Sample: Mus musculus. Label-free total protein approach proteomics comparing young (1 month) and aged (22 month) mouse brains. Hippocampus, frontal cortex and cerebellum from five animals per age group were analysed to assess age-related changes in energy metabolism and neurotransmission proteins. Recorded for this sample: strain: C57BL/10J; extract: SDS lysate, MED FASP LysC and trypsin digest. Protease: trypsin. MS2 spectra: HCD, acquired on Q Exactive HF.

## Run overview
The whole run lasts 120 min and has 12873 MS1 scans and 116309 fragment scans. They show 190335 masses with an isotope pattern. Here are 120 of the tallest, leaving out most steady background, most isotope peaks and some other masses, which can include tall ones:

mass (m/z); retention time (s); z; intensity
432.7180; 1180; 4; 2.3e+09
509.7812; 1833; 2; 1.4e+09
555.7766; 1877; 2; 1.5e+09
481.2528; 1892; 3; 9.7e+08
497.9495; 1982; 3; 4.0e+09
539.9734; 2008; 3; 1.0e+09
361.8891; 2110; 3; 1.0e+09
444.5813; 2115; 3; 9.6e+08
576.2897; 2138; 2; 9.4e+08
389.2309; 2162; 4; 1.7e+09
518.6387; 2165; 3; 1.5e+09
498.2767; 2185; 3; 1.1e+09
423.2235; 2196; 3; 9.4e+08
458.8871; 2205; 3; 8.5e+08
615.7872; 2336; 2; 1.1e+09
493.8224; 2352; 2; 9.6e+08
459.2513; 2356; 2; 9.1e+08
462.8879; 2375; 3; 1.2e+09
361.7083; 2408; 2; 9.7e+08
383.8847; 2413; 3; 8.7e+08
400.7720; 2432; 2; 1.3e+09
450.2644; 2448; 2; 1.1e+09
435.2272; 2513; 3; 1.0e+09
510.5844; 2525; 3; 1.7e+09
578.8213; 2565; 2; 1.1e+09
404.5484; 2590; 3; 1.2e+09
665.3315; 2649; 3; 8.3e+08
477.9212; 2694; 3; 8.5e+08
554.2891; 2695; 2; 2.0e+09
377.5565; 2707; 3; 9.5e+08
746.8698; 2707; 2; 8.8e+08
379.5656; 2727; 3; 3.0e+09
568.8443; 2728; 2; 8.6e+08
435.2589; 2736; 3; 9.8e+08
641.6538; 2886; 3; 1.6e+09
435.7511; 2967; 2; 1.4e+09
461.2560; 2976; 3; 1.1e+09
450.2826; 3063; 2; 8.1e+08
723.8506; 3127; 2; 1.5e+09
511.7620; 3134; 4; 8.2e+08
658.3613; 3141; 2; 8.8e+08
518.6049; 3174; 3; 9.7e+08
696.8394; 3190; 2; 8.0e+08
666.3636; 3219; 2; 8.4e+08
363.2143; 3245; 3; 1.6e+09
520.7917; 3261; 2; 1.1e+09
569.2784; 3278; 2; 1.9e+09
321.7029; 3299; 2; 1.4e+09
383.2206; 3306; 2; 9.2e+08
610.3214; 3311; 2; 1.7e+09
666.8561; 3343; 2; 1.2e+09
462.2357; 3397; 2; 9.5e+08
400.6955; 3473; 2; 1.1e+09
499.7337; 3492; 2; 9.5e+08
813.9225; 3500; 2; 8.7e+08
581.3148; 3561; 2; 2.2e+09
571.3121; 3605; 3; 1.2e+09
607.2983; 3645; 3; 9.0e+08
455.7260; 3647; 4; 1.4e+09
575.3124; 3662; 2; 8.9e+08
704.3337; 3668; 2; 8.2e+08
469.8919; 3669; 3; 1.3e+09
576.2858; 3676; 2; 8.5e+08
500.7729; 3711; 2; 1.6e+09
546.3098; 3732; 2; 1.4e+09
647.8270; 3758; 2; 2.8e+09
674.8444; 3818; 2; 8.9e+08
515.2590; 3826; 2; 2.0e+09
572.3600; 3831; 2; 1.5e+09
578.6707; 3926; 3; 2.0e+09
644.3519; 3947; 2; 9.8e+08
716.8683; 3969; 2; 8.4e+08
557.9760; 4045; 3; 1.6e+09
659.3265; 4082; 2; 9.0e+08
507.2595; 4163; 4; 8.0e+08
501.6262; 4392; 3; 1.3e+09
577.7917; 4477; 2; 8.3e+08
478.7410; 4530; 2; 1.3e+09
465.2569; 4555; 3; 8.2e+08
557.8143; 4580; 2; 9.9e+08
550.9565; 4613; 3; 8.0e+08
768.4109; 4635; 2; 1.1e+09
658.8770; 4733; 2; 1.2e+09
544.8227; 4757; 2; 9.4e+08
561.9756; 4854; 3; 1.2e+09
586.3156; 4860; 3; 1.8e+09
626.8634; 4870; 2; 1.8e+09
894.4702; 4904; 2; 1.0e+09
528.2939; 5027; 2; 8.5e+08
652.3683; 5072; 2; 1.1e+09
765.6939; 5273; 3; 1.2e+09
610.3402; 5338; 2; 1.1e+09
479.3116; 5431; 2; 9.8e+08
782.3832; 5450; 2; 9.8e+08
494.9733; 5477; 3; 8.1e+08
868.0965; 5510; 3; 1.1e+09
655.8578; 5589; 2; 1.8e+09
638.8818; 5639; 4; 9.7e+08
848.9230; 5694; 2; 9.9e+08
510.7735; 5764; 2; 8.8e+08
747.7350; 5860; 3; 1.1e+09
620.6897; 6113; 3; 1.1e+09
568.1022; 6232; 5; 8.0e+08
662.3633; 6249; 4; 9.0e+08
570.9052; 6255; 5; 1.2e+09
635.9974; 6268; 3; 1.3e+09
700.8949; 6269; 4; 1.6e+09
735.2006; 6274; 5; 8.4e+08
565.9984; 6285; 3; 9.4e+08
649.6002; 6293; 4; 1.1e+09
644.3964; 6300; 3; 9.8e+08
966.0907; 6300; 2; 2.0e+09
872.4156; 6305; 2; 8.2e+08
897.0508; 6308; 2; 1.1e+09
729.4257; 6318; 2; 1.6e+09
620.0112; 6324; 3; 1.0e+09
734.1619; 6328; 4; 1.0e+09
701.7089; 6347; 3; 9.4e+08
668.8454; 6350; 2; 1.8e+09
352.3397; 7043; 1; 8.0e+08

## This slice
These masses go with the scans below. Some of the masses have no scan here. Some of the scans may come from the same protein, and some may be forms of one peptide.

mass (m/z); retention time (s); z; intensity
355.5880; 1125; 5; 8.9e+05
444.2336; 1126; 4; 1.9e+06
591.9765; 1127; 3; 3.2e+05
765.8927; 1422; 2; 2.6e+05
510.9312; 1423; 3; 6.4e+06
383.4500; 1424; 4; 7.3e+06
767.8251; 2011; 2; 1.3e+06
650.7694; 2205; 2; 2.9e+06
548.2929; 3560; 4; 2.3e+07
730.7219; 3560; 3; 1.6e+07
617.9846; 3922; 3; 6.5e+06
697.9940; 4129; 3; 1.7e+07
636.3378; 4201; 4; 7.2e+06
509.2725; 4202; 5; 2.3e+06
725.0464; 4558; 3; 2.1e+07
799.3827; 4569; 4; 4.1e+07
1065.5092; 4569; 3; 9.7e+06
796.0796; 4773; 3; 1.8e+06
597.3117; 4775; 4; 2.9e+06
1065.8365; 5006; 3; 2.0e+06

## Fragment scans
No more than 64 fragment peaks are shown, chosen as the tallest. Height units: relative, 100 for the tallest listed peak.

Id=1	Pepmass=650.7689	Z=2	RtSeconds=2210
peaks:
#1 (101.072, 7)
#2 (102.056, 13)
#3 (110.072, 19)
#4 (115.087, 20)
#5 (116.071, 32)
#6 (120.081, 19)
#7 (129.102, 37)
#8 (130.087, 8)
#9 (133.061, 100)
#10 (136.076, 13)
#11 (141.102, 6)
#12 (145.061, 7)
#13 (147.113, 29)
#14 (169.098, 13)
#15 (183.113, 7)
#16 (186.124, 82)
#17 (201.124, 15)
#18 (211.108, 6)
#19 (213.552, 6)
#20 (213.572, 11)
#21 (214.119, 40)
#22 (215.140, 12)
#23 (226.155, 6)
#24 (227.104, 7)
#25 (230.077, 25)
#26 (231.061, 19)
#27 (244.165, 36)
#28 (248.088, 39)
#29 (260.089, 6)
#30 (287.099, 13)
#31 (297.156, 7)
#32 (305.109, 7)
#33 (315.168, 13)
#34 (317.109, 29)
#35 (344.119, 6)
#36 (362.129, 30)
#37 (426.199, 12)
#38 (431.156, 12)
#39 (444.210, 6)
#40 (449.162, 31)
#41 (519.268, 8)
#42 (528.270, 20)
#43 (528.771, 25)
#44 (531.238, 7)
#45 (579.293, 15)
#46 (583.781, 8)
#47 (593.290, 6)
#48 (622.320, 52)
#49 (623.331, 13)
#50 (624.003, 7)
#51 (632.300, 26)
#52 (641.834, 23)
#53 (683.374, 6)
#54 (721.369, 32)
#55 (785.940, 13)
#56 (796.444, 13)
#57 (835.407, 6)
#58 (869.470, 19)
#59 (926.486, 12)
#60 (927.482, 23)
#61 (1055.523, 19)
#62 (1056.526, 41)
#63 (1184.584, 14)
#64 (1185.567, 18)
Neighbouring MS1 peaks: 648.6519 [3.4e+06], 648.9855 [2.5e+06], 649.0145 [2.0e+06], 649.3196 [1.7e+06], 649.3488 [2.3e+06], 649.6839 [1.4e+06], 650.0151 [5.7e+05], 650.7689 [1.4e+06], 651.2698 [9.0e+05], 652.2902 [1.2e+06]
Annotation: {"y1 +N": 133.061, "y2 +D": 248.088, "y3 +G": 305.109, "y4 +G": 362.129, "y5 +S": 449.162, "b2 +NV": 214.119, "b3 +T": 315.168, "b4 +E": 444.210, "b5 +S": 531.238, "y2-H2O": 230.077, "y2-NH3": 231.061, "y3-H2O": 287.099, "y4-H2O": 344.119, "y5-H2O": 431.156, "b3-H2O": 297.156, "b4-H2O": 426.199, "a2": 186.124, "internal SGGD": 317.109, "imm E": 102.056, "imm F": 120.081}
Match: NVTESSSFSGGDN
Estimated probability: 0.99
From: Myelin-associated glycoprotein (Mag, P20917)

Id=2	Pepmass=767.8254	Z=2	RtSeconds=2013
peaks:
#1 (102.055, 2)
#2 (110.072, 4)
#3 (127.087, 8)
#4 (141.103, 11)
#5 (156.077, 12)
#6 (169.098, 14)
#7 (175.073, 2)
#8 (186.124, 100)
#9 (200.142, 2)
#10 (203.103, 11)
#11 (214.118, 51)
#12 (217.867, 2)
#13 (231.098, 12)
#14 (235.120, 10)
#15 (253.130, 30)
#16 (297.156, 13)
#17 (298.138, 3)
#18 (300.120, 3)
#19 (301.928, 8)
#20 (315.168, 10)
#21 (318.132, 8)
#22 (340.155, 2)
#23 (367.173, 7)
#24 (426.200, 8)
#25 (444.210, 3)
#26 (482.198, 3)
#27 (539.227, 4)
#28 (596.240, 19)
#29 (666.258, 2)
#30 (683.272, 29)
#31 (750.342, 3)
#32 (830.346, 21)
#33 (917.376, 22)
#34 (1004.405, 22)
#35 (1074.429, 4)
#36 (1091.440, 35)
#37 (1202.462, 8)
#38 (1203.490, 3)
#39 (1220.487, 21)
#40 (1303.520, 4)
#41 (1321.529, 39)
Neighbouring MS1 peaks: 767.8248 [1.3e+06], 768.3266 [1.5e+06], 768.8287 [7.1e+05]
Relative to scan 1, the neutral mass is about 234.11 Da heavier. The peaks in common include that scan's b2, b3 and b4. Moved by the same mass: scan 1's y1 to 367.173 (y3 here), y2 to 482.198 (y4 here), y3 to 539.227 (y5 here), y4 to 596.240 (y6 here), y5 to 683.272 (y7 here).
Annotation: {"y1 +H": 156.077, "y2 +P": 253.130, "y3 +N": 367.173, "y4 +D": 482.198, "y5 +G": 539.227, "y6 +G": 596.240, "y7 +S": 683.272, "y8 +F": 830.346, "y9 +S": 917.376, "y10 +S": 1004.405, "y11 +S": 1091.440, "y12 +E": 1220.487, "y13 +T": 1321.529, "b2 +NV": 214.118, "b3 +T": 315.168, "b4 +E": 444.210, "y2-H2O": 235.120, "y7-NH3": 666.258, "y11-NH3": 1074.429, "y12-H2O": 1202.462, "y13-H2O": 1303.520, "b3-H2O": 297.156, "b3-NH3": 298.138, "b4-H2O": 426.200, "a2": 186.124, "internal SS": 175.073, "internal TE-CO": 203.103, "internal TE": 231.098, "internal TES-H2O": 300.120, "internal TES": 318.132, "imm E": 102.055, "imm H": 110.072}
Match: NVTESSSFSGGDNPH
Estimated probability: 0.99
From: Myelin-associated glycoprotein (Mag, P20917)

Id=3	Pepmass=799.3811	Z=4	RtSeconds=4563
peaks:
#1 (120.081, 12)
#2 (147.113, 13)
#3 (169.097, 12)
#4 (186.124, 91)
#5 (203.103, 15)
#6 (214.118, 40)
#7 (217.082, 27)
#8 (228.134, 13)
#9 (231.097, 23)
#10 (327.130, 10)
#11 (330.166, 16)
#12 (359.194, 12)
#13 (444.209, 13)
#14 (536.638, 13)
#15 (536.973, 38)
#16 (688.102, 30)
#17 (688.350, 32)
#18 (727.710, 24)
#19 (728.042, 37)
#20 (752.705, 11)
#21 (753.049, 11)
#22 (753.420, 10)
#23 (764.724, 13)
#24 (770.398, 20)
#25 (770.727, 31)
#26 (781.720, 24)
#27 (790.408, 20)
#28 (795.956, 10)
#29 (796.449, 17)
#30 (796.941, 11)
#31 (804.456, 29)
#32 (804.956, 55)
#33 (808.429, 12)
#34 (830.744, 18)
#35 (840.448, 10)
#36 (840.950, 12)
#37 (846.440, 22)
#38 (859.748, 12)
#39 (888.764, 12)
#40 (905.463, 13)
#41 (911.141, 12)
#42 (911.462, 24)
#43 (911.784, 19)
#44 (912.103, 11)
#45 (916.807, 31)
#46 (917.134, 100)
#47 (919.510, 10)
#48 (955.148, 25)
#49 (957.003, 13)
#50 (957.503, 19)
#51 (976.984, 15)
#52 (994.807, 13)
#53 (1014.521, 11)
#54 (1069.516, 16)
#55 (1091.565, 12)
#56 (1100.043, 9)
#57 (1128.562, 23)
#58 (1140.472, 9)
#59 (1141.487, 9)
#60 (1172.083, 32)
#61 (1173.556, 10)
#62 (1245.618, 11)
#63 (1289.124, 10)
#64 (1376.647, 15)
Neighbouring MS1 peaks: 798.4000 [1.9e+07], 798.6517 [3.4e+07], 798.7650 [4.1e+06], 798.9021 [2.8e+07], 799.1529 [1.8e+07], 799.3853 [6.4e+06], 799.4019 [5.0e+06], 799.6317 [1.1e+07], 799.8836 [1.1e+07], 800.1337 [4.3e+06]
Annotation: {"y1 +K": 147.113, "y3 +PD": 359.194, "y14²⁺": 790.408, "y17²⁺ +PHV": 957.003, "y20²⁺ +GDN": 1100.043, "y21²⁺ +G": 1128.562, "y21³⁺": 752.705, "y22²⁺ +S": 1172.083, "y22³⁺": 781.720, "y23²⁺ +F": 1245.618, "y23³⁺": 830.744, "y24²⁺ +S": 1289.124, "y24³⁺": 859.748, "y25³⁺ +S": 888.764, "b2 +NV": 214.118, "b4 +TE": 444.209, "a2": 186.124, "internal DNP": 327.130, "internal VTE": 330.166, "imm F": 120.081, "y17²⁺ M+1": 957.503}
Match: NVTESSSFSGGDNPHVLYSPEFRISGAPDK
Estimated probability: 0.90
From: Myelin-associated glycoprotein (Mag, P20917)

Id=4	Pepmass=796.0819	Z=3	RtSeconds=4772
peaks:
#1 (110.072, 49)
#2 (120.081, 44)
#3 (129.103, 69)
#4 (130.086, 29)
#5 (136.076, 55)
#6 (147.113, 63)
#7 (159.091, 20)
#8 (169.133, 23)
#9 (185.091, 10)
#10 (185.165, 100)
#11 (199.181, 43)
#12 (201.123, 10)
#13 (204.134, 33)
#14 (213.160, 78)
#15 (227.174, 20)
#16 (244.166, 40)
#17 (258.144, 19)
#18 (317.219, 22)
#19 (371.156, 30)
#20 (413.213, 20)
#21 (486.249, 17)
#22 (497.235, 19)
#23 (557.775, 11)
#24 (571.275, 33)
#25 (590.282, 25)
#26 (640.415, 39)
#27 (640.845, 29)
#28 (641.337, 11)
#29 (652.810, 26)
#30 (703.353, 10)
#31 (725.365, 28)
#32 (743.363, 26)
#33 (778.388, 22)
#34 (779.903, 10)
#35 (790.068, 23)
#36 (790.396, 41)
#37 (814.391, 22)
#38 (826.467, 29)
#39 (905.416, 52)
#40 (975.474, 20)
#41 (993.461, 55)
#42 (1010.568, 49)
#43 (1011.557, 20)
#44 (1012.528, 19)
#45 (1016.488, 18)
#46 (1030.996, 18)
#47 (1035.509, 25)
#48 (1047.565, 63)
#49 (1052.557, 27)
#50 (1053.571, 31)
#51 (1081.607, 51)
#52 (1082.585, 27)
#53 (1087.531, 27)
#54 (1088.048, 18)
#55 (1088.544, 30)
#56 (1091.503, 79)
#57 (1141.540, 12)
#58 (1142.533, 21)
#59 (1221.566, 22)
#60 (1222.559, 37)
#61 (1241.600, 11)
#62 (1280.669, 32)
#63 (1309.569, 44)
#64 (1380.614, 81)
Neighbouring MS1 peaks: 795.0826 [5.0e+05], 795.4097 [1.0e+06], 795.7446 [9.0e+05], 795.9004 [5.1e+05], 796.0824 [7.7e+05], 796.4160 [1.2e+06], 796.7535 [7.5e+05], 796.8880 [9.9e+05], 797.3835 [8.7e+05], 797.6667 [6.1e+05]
Annotation: {"y1 +K": 147.113, "y2 +G": 204.134, "y3 +L": 317.219, "y7": 743.363, "y9 +SY": 993.461, "y9²⁺": 497.235, "y11 +DL": 1221.566, "b2 +LL": 227.174, "b8": 826.467, "b10 +PE": 1052.557, "b12 +LD": 1280.669, "b12²⁺": 640.845, "b19²⁺": 1035.509, "y1-H2O": 129.103, "y1-NH3": 130.086, "y7-H2O": 725.365, "y10-H2O": 1088.544, "a2": 199.181, "prec-H2O³⁺": 790.068, "prec-NH3³⁺": 790.396, "internal GESP": 371.156, "imm H": 110.072, "imm Y": 136.076}
Match: LLGLRGESPELDLSYSHSDLGK
Estimated probability: 0.90
From: Myelin-associated glycoprotein (Mag, P20917)

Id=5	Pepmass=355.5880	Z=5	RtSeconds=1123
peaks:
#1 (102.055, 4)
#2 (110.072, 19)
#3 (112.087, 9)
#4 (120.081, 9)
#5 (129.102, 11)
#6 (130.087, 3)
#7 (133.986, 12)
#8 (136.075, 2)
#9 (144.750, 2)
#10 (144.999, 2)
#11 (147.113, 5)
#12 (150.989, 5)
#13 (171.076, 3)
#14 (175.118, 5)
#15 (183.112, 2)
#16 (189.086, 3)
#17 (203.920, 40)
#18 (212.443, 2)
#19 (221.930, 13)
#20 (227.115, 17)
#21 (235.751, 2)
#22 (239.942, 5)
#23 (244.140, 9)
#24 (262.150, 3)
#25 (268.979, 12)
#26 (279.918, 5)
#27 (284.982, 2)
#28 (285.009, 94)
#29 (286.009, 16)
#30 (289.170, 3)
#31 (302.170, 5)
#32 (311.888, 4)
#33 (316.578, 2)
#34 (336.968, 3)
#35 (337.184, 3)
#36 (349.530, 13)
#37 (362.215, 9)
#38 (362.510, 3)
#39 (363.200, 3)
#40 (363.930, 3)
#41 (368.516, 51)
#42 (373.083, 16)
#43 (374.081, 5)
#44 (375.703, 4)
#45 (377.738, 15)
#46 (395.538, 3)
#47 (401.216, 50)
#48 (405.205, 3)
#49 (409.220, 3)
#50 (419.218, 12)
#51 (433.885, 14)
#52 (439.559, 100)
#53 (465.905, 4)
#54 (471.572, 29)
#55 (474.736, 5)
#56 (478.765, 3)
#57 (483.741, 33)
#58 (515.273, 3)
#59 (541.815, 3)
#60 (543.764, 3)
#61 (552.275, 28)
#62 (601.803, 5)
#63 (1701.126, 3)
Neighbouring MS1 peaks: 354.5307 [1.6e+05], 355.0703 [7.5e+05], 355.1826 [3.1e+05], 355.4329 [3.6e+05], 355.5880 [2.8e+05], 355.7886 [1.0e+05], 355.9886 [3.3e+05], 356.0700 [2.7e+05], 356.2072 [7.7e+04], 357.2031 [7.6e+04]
Annotation: {"y1 +R": 175.118, "y2 +S": 262.150, "y5²⁺ +QGR": 302.170, "y6²⁺ +F": 375.703, "y7²⁺ +S": 419.218, "y8²⁺ +E": 483.741, "y9²⁺ +H": 552.275, "y9³⁺": 368.516, "y10²⁺ +V": 601.803, "b2 +SR": 244.140, "b11³⁺": 433.885, "y8-H2O²⁺": 474.736, "b2-NH3": 227.115, "imm E": 102.055, "imm H": 110.072, "imm R-NH3": 112.087, "imm F": 120.081}
Match: SRTQVVHESFQGRSR
Estimated probability: 0.99
From: Myelin-associated glycoprotein (Mag, P20917)

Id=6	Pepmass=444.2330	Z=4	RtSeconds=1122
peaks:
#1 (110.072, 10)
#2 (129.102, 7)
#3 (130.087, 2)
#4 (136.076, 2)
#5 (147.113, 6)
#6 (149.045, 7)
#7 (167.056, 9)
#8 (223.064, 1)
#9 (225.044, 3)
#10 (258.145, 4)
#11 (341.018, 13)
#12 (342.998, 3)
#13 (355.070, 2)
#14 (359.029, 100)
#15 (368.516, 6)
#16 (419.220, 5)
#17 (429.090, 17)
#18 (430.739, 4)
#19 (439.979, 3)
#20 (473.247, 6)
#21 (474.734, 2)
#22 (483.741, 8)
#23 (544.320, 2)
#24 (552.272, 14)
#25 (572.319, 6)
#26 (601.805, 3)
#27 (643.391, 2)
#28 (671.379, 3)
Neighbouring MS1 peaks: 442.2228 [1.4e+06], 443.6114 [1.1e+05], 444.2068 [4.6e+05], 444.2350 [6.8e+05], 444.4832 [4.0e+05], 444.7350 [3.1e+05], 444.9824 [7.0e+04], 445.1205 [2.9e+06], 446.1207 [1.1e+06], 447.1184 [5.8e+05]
The same neutral mass as scan 5, in a different charge state and at about the same time. The peaks in common include that scan's y7²⁺, y8²⁺, y9²⁺, y9³⁺ and y10²⁺.
Annotation: {"y7²⁺": 419.220, "y8²⁺ +E": 483.741, "y9²⁺ +H": 552.272, "y9³⁺": 368.516, "y10²⁺ +V": 601.805, "b4": 473.247, "b5 +V": 572.319, "b6 +V": 671.379, "y8-H2O²⁺": 474.734, "a5": 544.320, "a6": 643.391, "prec-NH3⁴⁺": 439.979, "imm H": 110.072}
Match: SRTQVVHESFQGRSR
Estimated probability: 0.90
From: Myelin-associated glycoprotein (Mag, P20917)

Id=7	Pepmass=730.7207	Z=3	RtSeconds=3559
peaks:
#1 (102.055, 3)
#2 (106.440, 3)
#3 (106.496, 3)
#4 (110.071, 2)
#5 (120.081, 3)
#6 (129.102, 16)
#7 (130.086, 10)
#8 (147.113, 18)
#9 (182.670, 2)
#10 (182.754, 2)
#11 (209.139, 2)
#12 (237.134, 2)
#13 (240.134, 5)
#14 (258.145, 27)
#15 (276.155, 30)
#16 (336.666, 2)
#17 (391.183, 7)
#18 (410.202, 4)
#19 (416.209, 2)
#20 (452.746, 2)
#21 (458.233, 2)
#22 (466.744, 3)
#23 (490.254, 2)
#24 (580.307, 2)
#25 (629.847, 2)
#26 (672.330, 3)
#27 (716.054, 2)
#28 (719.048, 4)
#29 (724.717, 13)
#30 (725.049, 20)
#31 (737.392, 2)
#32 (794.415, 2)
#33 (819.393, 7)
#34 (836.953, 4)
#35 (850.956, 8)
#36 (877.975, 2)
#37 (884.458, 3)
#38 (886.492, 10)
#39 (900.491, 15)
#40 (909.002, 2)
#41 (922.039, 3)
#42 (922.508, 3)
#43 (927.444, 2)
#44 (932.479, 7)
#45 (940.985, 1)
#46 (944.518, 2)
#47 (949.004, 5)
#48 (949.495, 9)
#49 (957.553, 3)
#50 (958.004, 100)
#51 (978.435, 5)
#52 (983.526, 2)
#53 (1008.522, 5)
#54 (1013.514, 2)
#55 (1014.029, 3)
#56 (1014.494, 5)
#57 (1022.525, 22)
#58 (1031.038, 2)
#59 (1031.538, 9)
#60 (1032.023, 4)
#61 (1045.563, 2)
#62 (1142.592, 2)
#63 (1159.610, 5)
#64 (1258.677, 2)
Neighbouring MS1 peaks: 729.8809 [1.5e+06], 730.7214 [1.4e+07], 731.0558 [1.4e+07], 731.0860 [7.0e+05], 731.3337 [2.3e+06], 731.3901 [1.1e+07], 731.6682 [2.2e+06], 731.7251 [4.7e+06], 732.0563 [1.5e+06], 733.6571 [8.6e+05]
Annotation: {"y1 +K": 147.113, "y2 +E": 276.155, "y3 +D": 391.183, "y4 +V": 490.254, "y9": 944.518, "y10 +T": 1045.563, "y11 +N": 1159.610, "y11²⁺": 580.307, "y12 +V": 1258.677, "y12²⁺": 629.847, "b3 +QMR": 416.209, "b6 +QGA": 672.330, "b6²⁺": 336.666, "b7 +F": 819.393, "b7²⁺": 410.202, "b8 +L": 932.479, "b8²⁺": 466.744, "b9 +V": 1031.538, "b13²⁺": 737.392, "b15²⁺ +GG": 794.415, "b16²⁺ +L": 850.956, "b17²⁺ +V": 900.491, "b18²⁺ +D": 958.004, "b19²⁺ +E": 1022.525, "y1-H2O": 129.102, "y1-NH3": 130.086, "y2-H2O": 258.145, "y11-NH3": 1142.592, "b8-NH3²⁺": 458.233, "b18-H2O²⁺": 949.004, "b18-NH3²⁺": 949.495, "b19-H2O²⁺": 1013.514, "prec-H2O³⁺": 724.717, "prec-NH3³⁺": 725.049, "imm E": 102.055, "imm F": 120.081}
Match: QMRQGAFLVNTARGGLVDEK
Estimated probability: 0.99
From: C-terminal-binding protein 1 (Ctbp1, O88712)

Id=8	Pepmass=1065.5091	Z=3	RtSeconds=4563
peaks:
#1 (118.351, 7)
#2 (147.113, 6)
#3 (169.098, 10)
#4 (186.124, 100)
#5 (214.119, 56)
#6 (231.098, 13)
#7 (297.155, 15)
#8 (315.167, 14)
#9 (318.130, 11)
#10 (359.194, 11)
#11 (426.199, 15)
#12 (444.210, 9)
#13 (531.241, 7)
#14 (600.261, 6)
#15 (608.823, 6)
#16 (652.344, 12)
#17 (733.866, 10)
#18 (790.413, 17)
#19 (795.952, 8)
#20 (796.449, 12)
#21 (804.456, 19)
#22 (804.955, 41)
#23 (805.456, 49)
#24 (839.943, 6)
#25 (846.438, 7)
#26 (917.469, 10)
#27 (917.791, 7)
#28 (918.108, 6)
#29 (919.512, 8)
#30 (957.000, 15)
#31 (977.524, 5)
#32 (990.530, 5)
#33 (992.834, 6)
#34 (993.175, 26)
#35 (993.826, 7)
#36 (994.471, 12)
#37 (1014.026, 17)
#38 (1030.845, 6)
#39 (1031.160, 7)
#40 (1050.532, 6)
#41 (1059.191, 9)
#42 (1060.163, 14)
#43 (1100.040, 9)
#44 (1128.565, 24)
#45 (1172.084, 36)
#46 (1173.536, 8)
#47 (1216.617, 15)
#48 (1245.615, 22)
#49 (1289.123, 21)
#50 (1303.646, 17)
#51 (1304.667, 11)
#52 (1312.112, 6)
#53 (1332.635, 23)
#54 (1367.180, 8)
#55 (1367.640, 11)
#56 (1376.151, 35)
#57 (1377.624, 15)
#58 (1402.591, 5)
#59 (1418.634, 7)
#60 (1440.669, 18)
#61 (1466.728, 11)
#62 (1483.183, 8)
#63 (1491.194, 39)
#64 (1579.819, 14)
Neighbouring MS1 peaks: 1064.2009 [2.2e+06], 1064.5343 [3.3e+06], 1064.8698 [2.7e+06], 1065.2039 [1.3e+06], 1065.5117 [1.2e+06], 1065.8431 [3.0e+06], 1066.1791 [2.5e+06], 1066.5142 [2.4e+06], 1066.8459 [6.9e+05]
The same neutral mass as scan 3, in a different charge state and at about the same time. Recurring here: that scan's y3, y14²⁺, y17²⁺, y20²⁺, y21²⁺, y22²⁺, y23²⁺ and y24²⁺.
Annotation: {"y1 +K": 147.113, "y3 +PD": 359.194, "y9": 990.530, "y11 +PE": 1216.617, "y11²⁺": 608.823, "y12 +S": 1303.646, "y12²⁺": 652.344, "y13 +Y": 1466.728, "y13²⁺": 733.866, "y14 +L": 1579.819, "y14²⁺": 790.413, "y15²⁺ +V": 839.943, "y17²⁺ +PH": 957.000, "y18²⁺ +N": 1014.026, "y20²⁺ +GD": 1100.040, "y21²⁺ +G": 1128.565, "y22²⁺ +S": 1172.084, "y23²⁺ +F": 1245.615, "y24²⁺ +S": 1289.123, "y25²⁺ +S": 1332.635, "y26²⁺ +S": 1376.151, "y27²⁺ +E": 1440.669, "y28²⁺ +T": 1491.194, "y28³⁺": 994.471, "b2 +NV": 214.119, "b3 +T": 315.167, "b4 +E": 444.210, "b5 +S": 531.241, "b27²⁺": 1418.634, "y26-NH3²⁺": 1367.640, "b3-H2O": 297.155, "b4-H2O": 426.199, "b6-H2O": 600.261, "a2": 186.124, "internal AP": 169.098, "internal TE": 231.098, "internal TES": 318.130}
Match: NVTESSSFSGGDNPHVLYSPEFRISGAPDK
Estimated probability: 0.99
From: Myelin-associated glycoprotein (Mag, P20917)

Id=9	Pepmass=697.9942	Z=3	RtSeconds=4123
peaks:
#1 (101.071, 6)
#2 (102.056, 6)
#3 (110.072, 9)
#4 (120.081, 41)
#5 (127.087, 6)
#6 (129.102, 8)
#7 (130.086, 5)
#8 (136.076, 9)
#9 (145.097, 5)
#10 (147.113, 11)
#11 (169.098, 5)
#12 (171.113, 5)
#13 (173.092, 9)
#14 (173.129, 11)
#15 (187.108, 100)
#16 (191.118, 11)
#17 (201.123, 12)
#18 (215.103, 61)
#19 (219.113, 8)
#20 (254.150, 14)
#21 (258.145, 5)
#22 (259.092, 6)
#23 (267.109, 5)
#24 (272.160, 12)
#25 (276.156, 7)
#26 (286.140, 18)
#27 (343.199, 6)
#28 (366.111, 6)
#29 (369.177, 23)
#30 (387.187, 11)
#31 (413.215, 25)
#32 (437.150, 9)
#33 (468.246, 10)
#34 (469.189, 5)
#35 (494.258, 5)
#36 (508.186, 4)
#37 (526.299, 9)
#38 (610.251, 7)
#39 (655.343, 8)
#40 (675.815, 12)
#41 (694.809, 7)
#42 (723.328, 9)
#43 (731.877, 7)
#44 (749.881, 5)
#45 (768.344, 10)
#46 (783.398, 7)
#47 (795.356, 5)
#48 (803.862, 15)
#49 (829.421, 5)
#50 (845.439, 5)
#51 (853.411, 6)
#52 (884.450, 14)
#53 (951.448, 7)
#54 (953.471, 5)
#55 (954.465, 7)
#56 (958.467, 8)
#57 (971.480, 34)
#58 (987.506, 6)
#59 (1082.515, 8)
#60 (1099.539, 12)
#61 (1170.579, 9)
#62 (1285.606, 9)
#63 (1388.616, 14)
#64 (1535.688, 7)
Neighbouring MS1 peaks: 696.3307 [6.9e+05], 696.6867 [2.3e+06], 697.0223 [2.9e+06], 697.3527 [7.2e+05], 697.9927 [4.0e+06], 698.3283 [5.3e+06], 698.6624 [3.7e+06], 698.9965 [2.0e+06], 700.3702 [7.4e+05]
Annotation: {"y1 +K": 147.113, "y2 +E": 276.156, "y3 +H": 413.215, "y4 +I": 526.299, "y5 +E": 655.343, "y6 +Q": 783.398, "y7 +T": 884.450, "y8 +S": 971.480, "y9 +Q": 1099.539, "y10 +A": 1170.579, "y11 +D": 1285.606, "y12 +C": 1388.616, "y12²⁺": 694.809, "y13 +F": 1535.688, "y13²⁺": 768.344, "y14²⁺ +A": 803.862, "b2 +DV": 215.103, "b3 +A": 286.140, "b4 +T": 387.187, "y1-H2O": 129.102, "y1-NH3": 130.086, "y8-H2O": 953.471, "y9-NH3": 1082.515, "y14-NH3²⁺": 795.356, "b4-H2O": 369.177, "b5-H2O": 468.246, "a2": 187.108, "a3": 258.145, "internal AT-CO": 145.097, "internal VA": 171.113, "internal AT": 173.092, "internal TV-CO": 173.129, "internal AF-CO": 191.118, "internal TV": 201.123, "internal AF": 219.113, "internal VAT-H2O": 254.150, "internal HE": 267.109, "internal VAT": 272.160, "internal ATVA": 343.199, "internal FCD": 366.111, "internal AFCD": 437.150, "imm Q": 101.071, "imm E": 102.056, "imm H": 110.072, "imm F": 120.081}
Match: DVATVAFCDAQSTQEIHEK
Estimated probability: 0.99
From: C-terminal-binding protein 1 (Ctbp1, O88712)

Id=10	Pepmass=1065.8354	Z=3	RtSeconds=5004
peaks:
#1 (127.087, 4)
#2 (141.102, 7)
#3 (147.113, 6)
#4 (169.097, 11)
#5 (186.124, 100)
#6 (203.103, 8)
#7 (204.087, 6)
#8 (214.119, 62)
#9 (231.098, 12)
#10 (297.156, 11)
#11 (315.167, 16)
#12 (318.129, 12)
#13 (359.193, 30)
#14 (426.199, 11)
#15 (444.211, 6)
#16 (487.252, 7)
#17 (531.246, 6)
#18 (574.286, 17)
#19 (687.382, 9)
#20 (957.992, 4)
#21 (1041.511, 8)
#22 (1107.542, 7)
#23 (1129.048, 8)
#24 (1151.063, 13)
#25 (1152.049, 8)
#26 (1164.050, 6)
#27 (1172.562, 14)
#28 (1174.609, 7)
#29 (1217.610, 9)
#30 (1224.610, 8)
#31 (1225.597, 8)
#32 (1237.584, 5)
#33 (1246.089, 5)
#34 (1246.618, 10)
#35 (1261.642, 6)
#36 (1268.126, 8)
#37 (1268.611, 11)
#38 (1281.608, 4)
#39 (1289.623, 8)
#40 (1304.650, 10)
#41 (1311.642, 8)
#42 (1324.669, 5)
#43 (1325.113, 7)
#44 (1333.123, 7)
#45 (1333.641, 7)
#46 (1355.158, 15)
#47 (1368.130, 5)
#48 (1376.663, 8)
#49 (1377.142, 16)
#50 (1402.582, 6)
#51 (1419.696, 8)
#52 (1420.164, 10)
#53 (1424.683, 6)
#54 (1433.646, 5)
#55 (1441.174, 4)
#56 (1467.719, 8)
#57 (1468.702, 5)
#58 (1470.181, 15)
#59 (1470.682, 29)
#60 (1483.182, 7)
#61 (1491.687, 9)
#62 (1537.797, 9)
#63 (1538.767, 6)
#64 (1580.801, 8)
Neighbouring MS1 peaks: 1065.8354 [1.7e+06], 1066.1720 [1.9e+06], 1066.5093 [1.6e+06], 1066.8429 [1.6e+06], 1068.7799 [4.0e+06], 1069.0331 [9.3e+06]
Against scan 8, the neutral mass is about 0.98 Da heavier. The peaks in common include scan 8's b2, b3, b4, b5, y1 and y3. Shifted by that mass, divided by the ion's charge: scan 8's y11 to 1217.610, y12 to 1304.650, y13 to 1467.719, y14 to 1580.801, y21²⁺ to 1129.048.
Annotation: {"y1 +K": 147.113, "y3 +PD": 359.193, "y5 +GA": 487.252, "y6 +S": 574.286, "y11": 1217.610, "y12 +S": 1304.650, "y13 +Y": 1467.719, "y14 +L": 1580.801, "y21²⁺": 1129.048, "y22²⁺ +S": 1172.562, "y23²⁺ +F": 1246.089, "y24²⁺ +S": 1289.623, "y25²⁺ +S": 1333.123, "y26²⁺ +S": 1376.663, "y27²⁺ +E": 1441.174, "y28²⁺ +T": 1491.687, "b2 +NV": 214.119, "b3 +T": 315.167, "b4 +E": 444.211, "b5 +S": 531.246, "y22-NH3²⁺": 1164.050, "y23-NH3²⁺": 1237.584, "y26-NH3²⁺": 1368.130, "y28-NH3²⁺": 1483.182, "b3-H2O": 297.156, "b4-H2O": 426.199, "a2": 186.124, "internal AP-CO": 141.102, "internal AP": 169.097, "internal TE-CO": 203.103, "internal TE": 231.098, "internal TES": 318.129}
Match: NVTESSSFSGGDNPHVLYSPEFR[Deamidated]ISGAPDK
Estimated probability: 0.70
From: Myelin-associated glycoprotein (Mag, P20917), if the peptide is right

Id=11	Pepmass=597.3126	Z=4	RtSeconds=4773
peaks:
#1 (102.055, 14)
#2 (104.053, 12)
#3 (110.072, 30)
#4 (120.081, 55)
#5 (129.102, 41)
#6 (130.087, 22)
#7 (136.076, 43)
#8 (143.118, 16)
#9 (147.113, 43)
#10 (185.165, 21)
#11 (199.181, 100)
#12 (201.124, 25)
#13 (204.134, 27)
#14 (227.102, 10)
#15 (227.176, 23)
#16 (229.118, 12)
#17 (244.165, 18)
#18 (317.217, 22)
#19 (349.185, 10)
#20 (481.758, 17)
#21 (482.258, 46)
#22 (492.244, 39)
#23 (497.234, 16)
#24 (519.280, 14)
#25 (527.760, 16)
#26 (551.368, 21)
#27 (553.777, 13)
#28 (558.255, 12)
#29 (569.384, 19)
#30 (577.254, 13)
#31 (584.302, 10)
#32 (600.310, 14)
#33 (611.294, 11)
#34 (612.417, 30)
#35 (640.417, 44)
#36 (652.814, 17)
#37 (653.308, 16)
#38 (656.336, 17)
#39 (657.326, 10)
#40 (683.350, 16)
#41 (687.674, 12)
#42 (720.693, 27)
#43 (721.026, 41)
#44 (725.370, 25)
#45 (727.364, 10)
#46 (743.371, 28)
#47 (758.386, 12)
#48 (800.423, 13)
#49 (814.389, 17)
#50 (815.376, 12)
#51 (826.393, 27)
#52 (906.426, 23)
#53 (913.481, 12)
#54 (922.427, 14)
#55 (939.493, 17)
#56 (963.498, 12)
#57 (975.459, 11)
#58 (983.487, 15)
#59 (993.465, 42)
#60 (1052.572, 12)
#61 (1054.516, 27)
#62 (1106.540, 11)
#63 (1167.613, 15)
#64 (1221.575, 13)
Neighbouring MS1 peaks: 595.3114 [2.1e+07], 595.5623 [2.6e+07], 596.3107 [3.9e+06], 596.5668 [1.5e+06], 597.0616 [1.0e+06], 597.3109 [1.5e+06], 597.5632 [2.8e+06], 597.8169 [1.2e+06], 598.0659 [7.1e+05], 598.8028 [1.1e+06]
Same neutral mass as scan 4, at another charge and at about the same time. Shared peaks include that scan's b10, y1, y2, y3, y7, y9, y9²⁺ and y11.
Annotation: {"y1 +K": 147.113, "y2 +G": 204.134, "y3 +L": 317.217, "y5 +SD": 519.280, "y6 +H": 656.336, "y7 +S": 743.371, "y8 +Y": 906.426, "y9 +S": 993.465, "y9²⁺": 497.234, "y10 +L": 1106.540, "y10²⁺": 553.777, "y11 +D": 1221.575, "y11²⁺": 611.294, "y20³⁺": 720.693, "y21³⁺ +L": 758.386, "b2 +LL": 227.176, "b10": 1052.572, "y1-H2O": 129.102, "y1-NH3": 130.087, "y9-H2O": 975.459, "a2": 199.181, "internal LS": 201.124, "internal PE": 227.102, "internal LD": 229.118, "imm E": 102.055, "imm H": 110.072, "imm Y": 136.076, "y20³⁺ M+1": 721.026}
Match: LLGLRGESPELDLSYSHSDLGK
Estimated probability: 0.99
From: Myelin-associated glycoprotein (Mag, P20917)

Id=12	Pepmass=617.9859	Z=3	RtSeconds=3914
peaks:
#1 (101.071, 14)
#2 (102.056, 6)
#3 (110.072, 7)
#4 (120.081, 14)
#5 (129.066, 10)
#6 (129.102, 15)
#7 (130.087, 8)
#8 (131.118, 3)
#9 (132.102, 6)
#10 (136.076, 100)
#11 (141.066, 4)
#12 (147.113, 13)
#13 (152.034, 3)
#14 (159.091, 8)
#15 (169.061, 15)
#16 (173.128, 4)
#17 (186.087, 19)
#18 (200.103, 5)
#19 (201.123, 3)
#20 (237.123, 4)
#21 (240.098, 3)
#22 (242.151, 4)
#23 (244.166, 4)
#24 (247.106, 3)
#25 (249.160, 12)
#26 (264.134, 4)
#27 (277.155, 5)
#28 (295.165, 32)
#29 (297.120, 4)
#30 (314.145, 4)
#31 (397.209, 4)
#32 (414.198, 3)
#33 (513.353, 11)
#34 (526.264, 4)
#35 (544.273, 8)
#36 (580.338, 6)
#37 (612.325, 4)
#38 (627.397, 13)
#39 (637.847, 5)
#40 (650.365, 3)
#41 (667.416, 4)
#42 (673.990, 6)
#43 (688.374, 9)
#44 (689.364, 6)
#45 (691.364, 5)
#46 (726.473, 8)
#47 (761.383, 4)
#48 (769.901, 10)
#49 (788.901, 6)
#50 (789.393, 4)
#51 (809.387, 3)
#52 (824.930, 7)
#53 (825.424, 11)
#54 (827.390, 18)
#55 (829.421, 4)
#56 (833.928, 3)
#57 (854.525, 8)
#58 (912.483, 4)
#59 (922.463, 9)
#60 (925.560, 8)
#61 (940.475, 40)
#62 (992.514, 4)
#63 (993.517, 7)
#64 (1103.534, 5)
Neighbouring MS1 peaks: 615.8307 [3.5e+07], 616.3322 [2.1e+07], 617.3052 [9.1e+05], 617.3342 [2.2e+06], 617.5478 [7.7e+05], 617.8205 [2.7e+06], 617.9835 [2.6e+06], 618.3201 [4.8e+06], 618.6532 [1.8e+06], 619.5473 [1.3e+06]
Annotation: {"y1 +K": 147.113, "y4 +PLR": 513.353, "y5 +N": 627.397, "y6 +V": 726.473, "y7 +Q": 854.525, "y8 +A": 925.560, "y10²⁺ +SF": 580.338, "y11²⁺ +D": 637.847, "y12²⁺ +T": 688.374, "y13²⁺ +Y": 769.901, "y14²⁺ +Q": 833.928, "b2 +GQ": 186.087, "b3 +Q": 314.145, "y1-H2O": 129.102, "y1-NH3": 130.087, "y13-NH3²⁺": 761.383, "y14-H2O²⁺": 824.930, "y14-NH3²⁺": 825.424, "b2-NH3": 169.061, "b3-NH3": 297.120, "internal AQ": 200.103, "imm Q": 101.071, "imm F": 120.081, "imm Y": 136.076}
Match: GQQYTDSFAQVNPLRK
Estimated probability: 0.99
From: glutathione transferase (Gm20441, G3UYJ7)

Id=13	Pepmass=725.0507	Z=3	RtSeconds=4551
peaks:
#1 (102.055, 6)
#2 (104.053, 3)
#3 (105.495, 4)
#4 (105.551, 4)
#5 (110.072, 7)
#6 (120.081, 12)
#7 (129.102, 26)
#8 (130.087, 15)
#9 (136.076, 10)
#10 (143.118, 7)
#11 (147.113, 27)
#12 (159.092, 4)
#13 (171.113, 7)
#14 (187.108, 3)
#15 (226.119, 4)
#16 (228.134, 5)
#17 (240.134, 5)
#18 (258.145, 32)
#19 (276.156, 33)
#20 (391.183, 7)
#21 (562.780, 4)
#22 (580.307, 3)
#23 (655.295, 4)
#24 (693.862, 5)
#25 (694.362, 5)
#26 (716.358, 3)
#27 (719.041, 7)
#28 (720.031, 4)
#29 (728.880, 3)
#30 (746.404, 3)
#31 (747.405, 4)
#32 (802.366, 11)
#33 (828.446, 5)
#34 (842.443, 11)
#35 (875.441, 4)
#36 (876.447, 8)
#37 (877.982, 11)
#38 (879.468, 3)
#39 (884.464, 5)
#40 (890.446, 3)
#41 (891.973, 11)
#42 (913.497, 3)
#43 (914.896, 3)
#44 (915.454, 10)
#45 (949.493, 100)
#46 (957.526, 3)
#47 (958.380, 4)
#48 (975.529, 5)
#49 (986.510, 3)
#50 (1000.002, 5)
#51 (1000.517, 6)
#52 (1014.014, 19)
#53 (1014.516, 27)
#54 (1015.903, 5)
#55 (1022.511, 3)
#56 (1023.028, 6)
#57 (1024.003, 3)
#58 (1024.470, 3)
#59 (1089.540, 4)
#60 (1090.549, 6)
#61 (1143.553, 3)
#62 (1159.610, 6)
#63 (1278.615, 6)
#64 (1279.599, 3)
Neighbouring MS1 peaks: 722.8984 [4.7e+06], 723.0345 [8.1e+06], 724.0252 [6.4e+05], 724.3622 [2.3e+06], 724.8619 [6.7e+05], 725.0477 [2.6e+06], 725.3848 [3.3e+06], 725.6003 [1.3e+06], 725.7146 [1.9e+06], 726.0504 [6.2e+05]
Compared with scan 7, this peptide measures about 17.01 Da lighter. Recurring here: that scan's y1, y2, y3, y11 and y11²⁺. Shifted by that mass, divided by the ion's charge: scan 7's b7 to 802.366, b8 to 915.454, b9 to 1014.516, b13²⁺ to 728.880, b16²⁺ to 842.443.
Annotation: {"y1 +K": 147.113, "y2 +E": 276.156, "y3 +D": 391.183, "y11": 1159.610, "y11²⁺": 580.307, "b6": 655.295, "b7 +F": 802.366, "b8 +L": 915.454, "b9 +V": 1014.516, "b13²⁺": 728.880, "b16²⁺ +GGL": 842.443, "b17²⁺ +V": 891.973, "b18²⁺ +D": 949.493, "b19²⁺ +E": 1014.014, "y1-H2O": 129.102, "y1-NH3": 130.087, "y2-H2O": 258.145, "y17-NH3²⁺": 879.468, "y18-NH3²⁺": 957.526, "y19-NH3²⁺": 1023.028, "prec-H2O³⁺": 719.041, "internal GL-CO": 143.118, "internal GL": 171.113, "internal GGL": 228.134, "imm E": 102.055, "imm M": 104.053, "imm F": 120.081}
Match: [Gln->pyro-Glu]-QMRQGAFLVNTARGGLVDEK
Estimated probability: 0.90
From: C-terminal-binding protein 1 (Ctbp1, O88712)

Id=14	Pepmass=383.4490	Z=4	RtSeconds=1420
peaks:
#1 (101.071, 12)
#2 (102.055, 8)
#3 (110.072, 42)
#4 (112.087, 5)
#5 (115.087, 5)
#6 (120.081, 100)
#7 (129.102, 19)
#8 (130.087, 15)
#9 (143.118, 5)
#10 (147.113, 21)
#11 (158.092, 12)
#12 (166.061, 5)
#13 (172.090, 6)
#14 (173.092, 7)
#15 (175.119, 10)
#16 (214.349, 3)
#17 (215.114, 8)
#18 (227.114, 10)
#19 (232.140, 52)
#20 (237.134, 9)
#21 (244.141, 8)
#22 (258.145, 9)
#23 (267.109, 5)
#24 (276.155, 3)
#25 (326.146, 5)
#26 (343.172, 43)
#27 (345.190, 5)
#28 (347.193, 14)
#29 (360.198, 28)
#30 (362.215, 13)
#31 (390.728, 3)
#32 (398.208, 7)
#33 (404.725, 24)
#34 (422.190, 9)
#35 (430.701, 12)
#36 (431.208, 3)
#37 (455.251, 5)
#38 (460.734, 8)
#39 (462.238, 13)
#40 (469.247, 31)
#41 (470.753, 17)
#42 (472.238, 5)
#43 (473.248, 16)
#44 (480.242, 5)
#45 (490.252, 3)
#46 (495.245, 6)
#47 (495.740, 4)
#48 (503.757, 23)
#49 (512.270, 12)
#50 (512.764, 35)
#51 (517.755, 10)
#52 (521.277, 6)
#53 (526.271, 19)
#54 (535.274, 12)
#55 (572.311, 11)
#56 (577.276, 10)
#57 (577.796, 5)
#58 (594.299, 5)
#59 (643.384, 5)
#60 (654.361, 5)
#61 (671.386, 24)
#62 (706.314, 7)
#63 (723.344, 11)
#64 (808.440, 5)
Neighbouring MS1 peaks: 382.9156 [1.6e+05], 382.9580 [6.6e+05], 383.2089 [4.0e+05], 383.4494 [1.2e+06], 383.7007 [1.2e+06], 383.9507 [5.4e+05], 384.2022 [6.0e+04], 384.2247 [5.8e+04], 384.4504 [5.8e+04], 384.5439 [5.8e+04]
Compared with scan 6, this peptide measures about 243.14 Da lighter. Recurring here: that scan's b4, b5 and b6. Moved by the same mass, divided by the ion's charge: scan 6's y9²⁺ to 430.701 (y7²⁺ here), y10²⁺ to 480.242 (y8²⁺ here).
Annotation: {"y1 +R": 175.119, "y2 +G": 232.140, "y3 +Q": 360.198, "y5 +SF": 594.299, "y6 +E": 723.344, "y7²⁺ +H": 430.701, "y8²⁺ +V": 480.242, "b2 +SR": 244.141, "b3 +T": 345.190, "b4 +Q": 473.248, "b5 +V": 572.311, "b6 +V": 671.386, "b7 +H": 808.440, "b7²⁺": 404.725, "b8²⁺ +E": 469.247, "b9²⁺ +S": 512.764, "y1-NH3": 158.092, "y2-NH3": 215.114, "y3-NH3": 343.172, "y3-NH3²⁺": 172.090, "y5-NH3": 577.276, "y6-NH3": 706.314, "y7-NH3²⁺": 422.190, "b2-NH3": 227.114, "b6-NH3": 654.361, "b8-NH3²⁺": 460.734, "b9-H2O²⁺": 503.757, "internal VH": 237.134, "internal HE": 267.109, "imm Q": 101.071, "imm E": 102.055, "imm H": 110.072, "imm R-NH3": 112.087, "imm F": 120.081}
Match: SRTQVVHESFQGR
Estimated probability: 0.99
From: Myelin-associated glycoprotein (Mag, P20917)

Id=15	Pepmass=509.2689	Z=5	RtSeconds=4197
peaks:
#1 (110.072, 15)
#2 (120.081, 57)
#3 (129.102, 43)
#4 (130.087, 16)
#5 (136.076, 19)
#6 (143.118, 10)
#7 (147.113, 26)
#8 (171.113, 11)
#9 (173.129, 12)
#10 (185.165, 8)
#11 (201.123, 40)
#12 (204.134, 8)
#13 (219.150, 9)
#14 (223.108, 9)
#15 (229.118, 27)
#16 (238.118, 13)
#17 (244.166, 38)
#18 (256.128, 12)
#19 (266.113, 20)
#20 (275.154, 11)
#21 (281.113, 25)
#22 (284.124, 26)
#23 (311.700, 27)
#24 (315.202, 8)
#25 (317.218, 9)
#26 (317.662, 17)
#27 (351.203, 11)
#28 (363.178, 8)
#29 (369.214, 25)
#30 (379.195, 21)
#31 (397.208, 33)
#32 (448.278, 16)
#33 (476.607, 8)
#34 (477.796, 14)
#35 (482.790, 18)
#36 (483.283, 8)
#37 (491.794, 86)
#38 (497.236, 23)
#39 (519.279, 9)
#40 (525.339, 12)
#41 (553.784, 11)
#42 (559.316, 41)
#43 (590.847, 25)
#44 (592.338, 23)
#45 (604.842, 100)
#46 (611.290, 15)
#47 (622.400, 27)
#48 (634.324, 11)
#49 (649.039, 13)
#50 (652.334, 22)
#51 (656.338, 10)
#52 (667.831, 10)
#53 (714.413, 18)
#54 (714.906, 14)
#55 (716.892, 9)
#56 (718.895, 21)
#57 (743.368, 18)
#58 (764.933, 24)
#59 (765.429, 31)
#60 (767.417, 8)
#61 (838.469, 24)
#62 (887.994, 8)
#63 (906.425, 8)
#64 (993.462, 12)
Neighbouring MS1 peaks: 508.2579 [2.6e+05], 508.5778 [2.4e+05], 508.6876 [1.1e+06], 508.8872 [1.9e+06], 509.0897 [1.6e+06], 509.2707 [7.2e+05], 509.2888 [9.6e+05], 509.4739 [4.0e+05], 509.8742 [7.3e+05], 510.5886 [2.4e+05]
Against scan 4, this peptide measures about 156.08 Da heavier. Shared peaks include scan 4's y1, y2, y3, y7, y9 and y9²⁺. Shifted by that mass, divided by the ion's charge: that scan's b12²⁺ to 718.895 (b13²⁺ here).
Annotation: {"y1 +K": 147.113, "y2 +G": 204.134, "y3 +L": 317.218, "y5 +SD": 519.279, "y6 +H": 656.338, "y7 +S": 743.368, "y8 +Y": 906.425, "y9 +S": 993.462, "y9²⁺": 497.236, "y10²⁺ +L": 553.784, "y11²⁺ +D": 611.290, "y12²⁺ +L": 667.831, "b8²⁺": 448.278, "b9²⁺ +S": 491.794, "b11²⁺ +PE": 604.842, "b13²⁺ +LD": 718.895, "y1-H2O": 129.102, "y1-NH3": 130.087, "y7-H2O²⁺": 363.178, "b9-H2O²⁺": 482.790, "b9-NH3²⁺": 483.283, "imm H": 110.072, "imm Y": 136.076}
Match: RLLGLRGESPELDLSYSHSDLGK
Estimated probability: 0.90
From: Myelin-associated glycoprotein (Mag, P20917)

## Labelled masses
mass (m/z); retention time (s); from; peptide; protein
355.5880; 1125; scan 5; SRTQVVHESFQGRSR; Mag
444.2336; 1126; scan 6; SRTQVVHESFQGRSR; Mag
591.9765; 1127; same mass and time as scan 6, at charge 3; SRTQVVHESFQGRSR; Mag
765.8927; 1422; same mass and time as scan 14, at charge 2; SRTQVVHESFQGR; Mag
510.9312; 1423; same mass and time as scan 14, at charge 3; SRTQVVHESFQGR; Mag
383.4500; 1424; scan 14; SRTQVVHESFQGR; Mag
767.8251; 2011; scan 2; NVTESSSFSGGDNPH; Mag
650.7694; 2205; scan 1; NVTESSSFSGGDN; Mag
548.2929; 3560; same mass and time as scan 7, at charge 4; QMRQGAFLVNTARGGLVDEK; Ctbp1
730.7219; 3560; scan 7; QMRQGAFLVNTARGGLVDEK; Ctbp1
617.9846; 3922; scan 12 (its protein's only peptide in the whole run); GQQYTDSFAQVNPLRK; glutathione transferase (G3UYJ7) (rests on one peptide)
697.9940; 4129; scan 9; DVATVAFCDAQSTQEIHEK; Ctbp1
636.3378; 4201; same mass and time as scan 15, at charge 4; RLLGLRGESPELDLSYSHSDLGK; Mag
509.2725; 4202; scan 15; RLLGLRGESPELDLSYSHSDLGK; Mag
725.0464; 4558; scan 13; [Gln->pyro-Glu]-QMRQGAFLVNTARGGLVDEK; Ctbp1
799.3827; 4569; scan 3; NVTESSSFSGGDNPHVLYSPEFRISGAPDK; Mag
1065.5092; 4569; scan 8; NVTESSSFSGGDNPHVLYSPEFRISGAPDK; Mag
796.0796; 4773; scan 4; LLGLRGESPELDLSYSHSDLGK; Mag
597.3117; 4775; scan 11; LLGLRGESPELDLSYSHSDLGK; Mag
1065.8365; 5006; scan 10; NVTESSSFSGGDNPHVLYSPEFR[Deamidated]ISGAPDK (uncertain); Mag, if the peptide is right

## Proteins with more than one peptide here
- Scans 1, 2, 3, 4, 5, 6, 8, 11, 14 and 15: 7 peptides of Myelin-associated glycoprotein (Mag, P20917). These scans cover residues 76-90, 541-570 and 583-605 of its 627 residues. Scan 10 may belong here too.
- Scans 7, 9 and 13: 2 peptides of C-terminal-binding protein 1 (Ctbp1, O88712). These scans cover residues 47-65 and 254-273 of its 441 residues.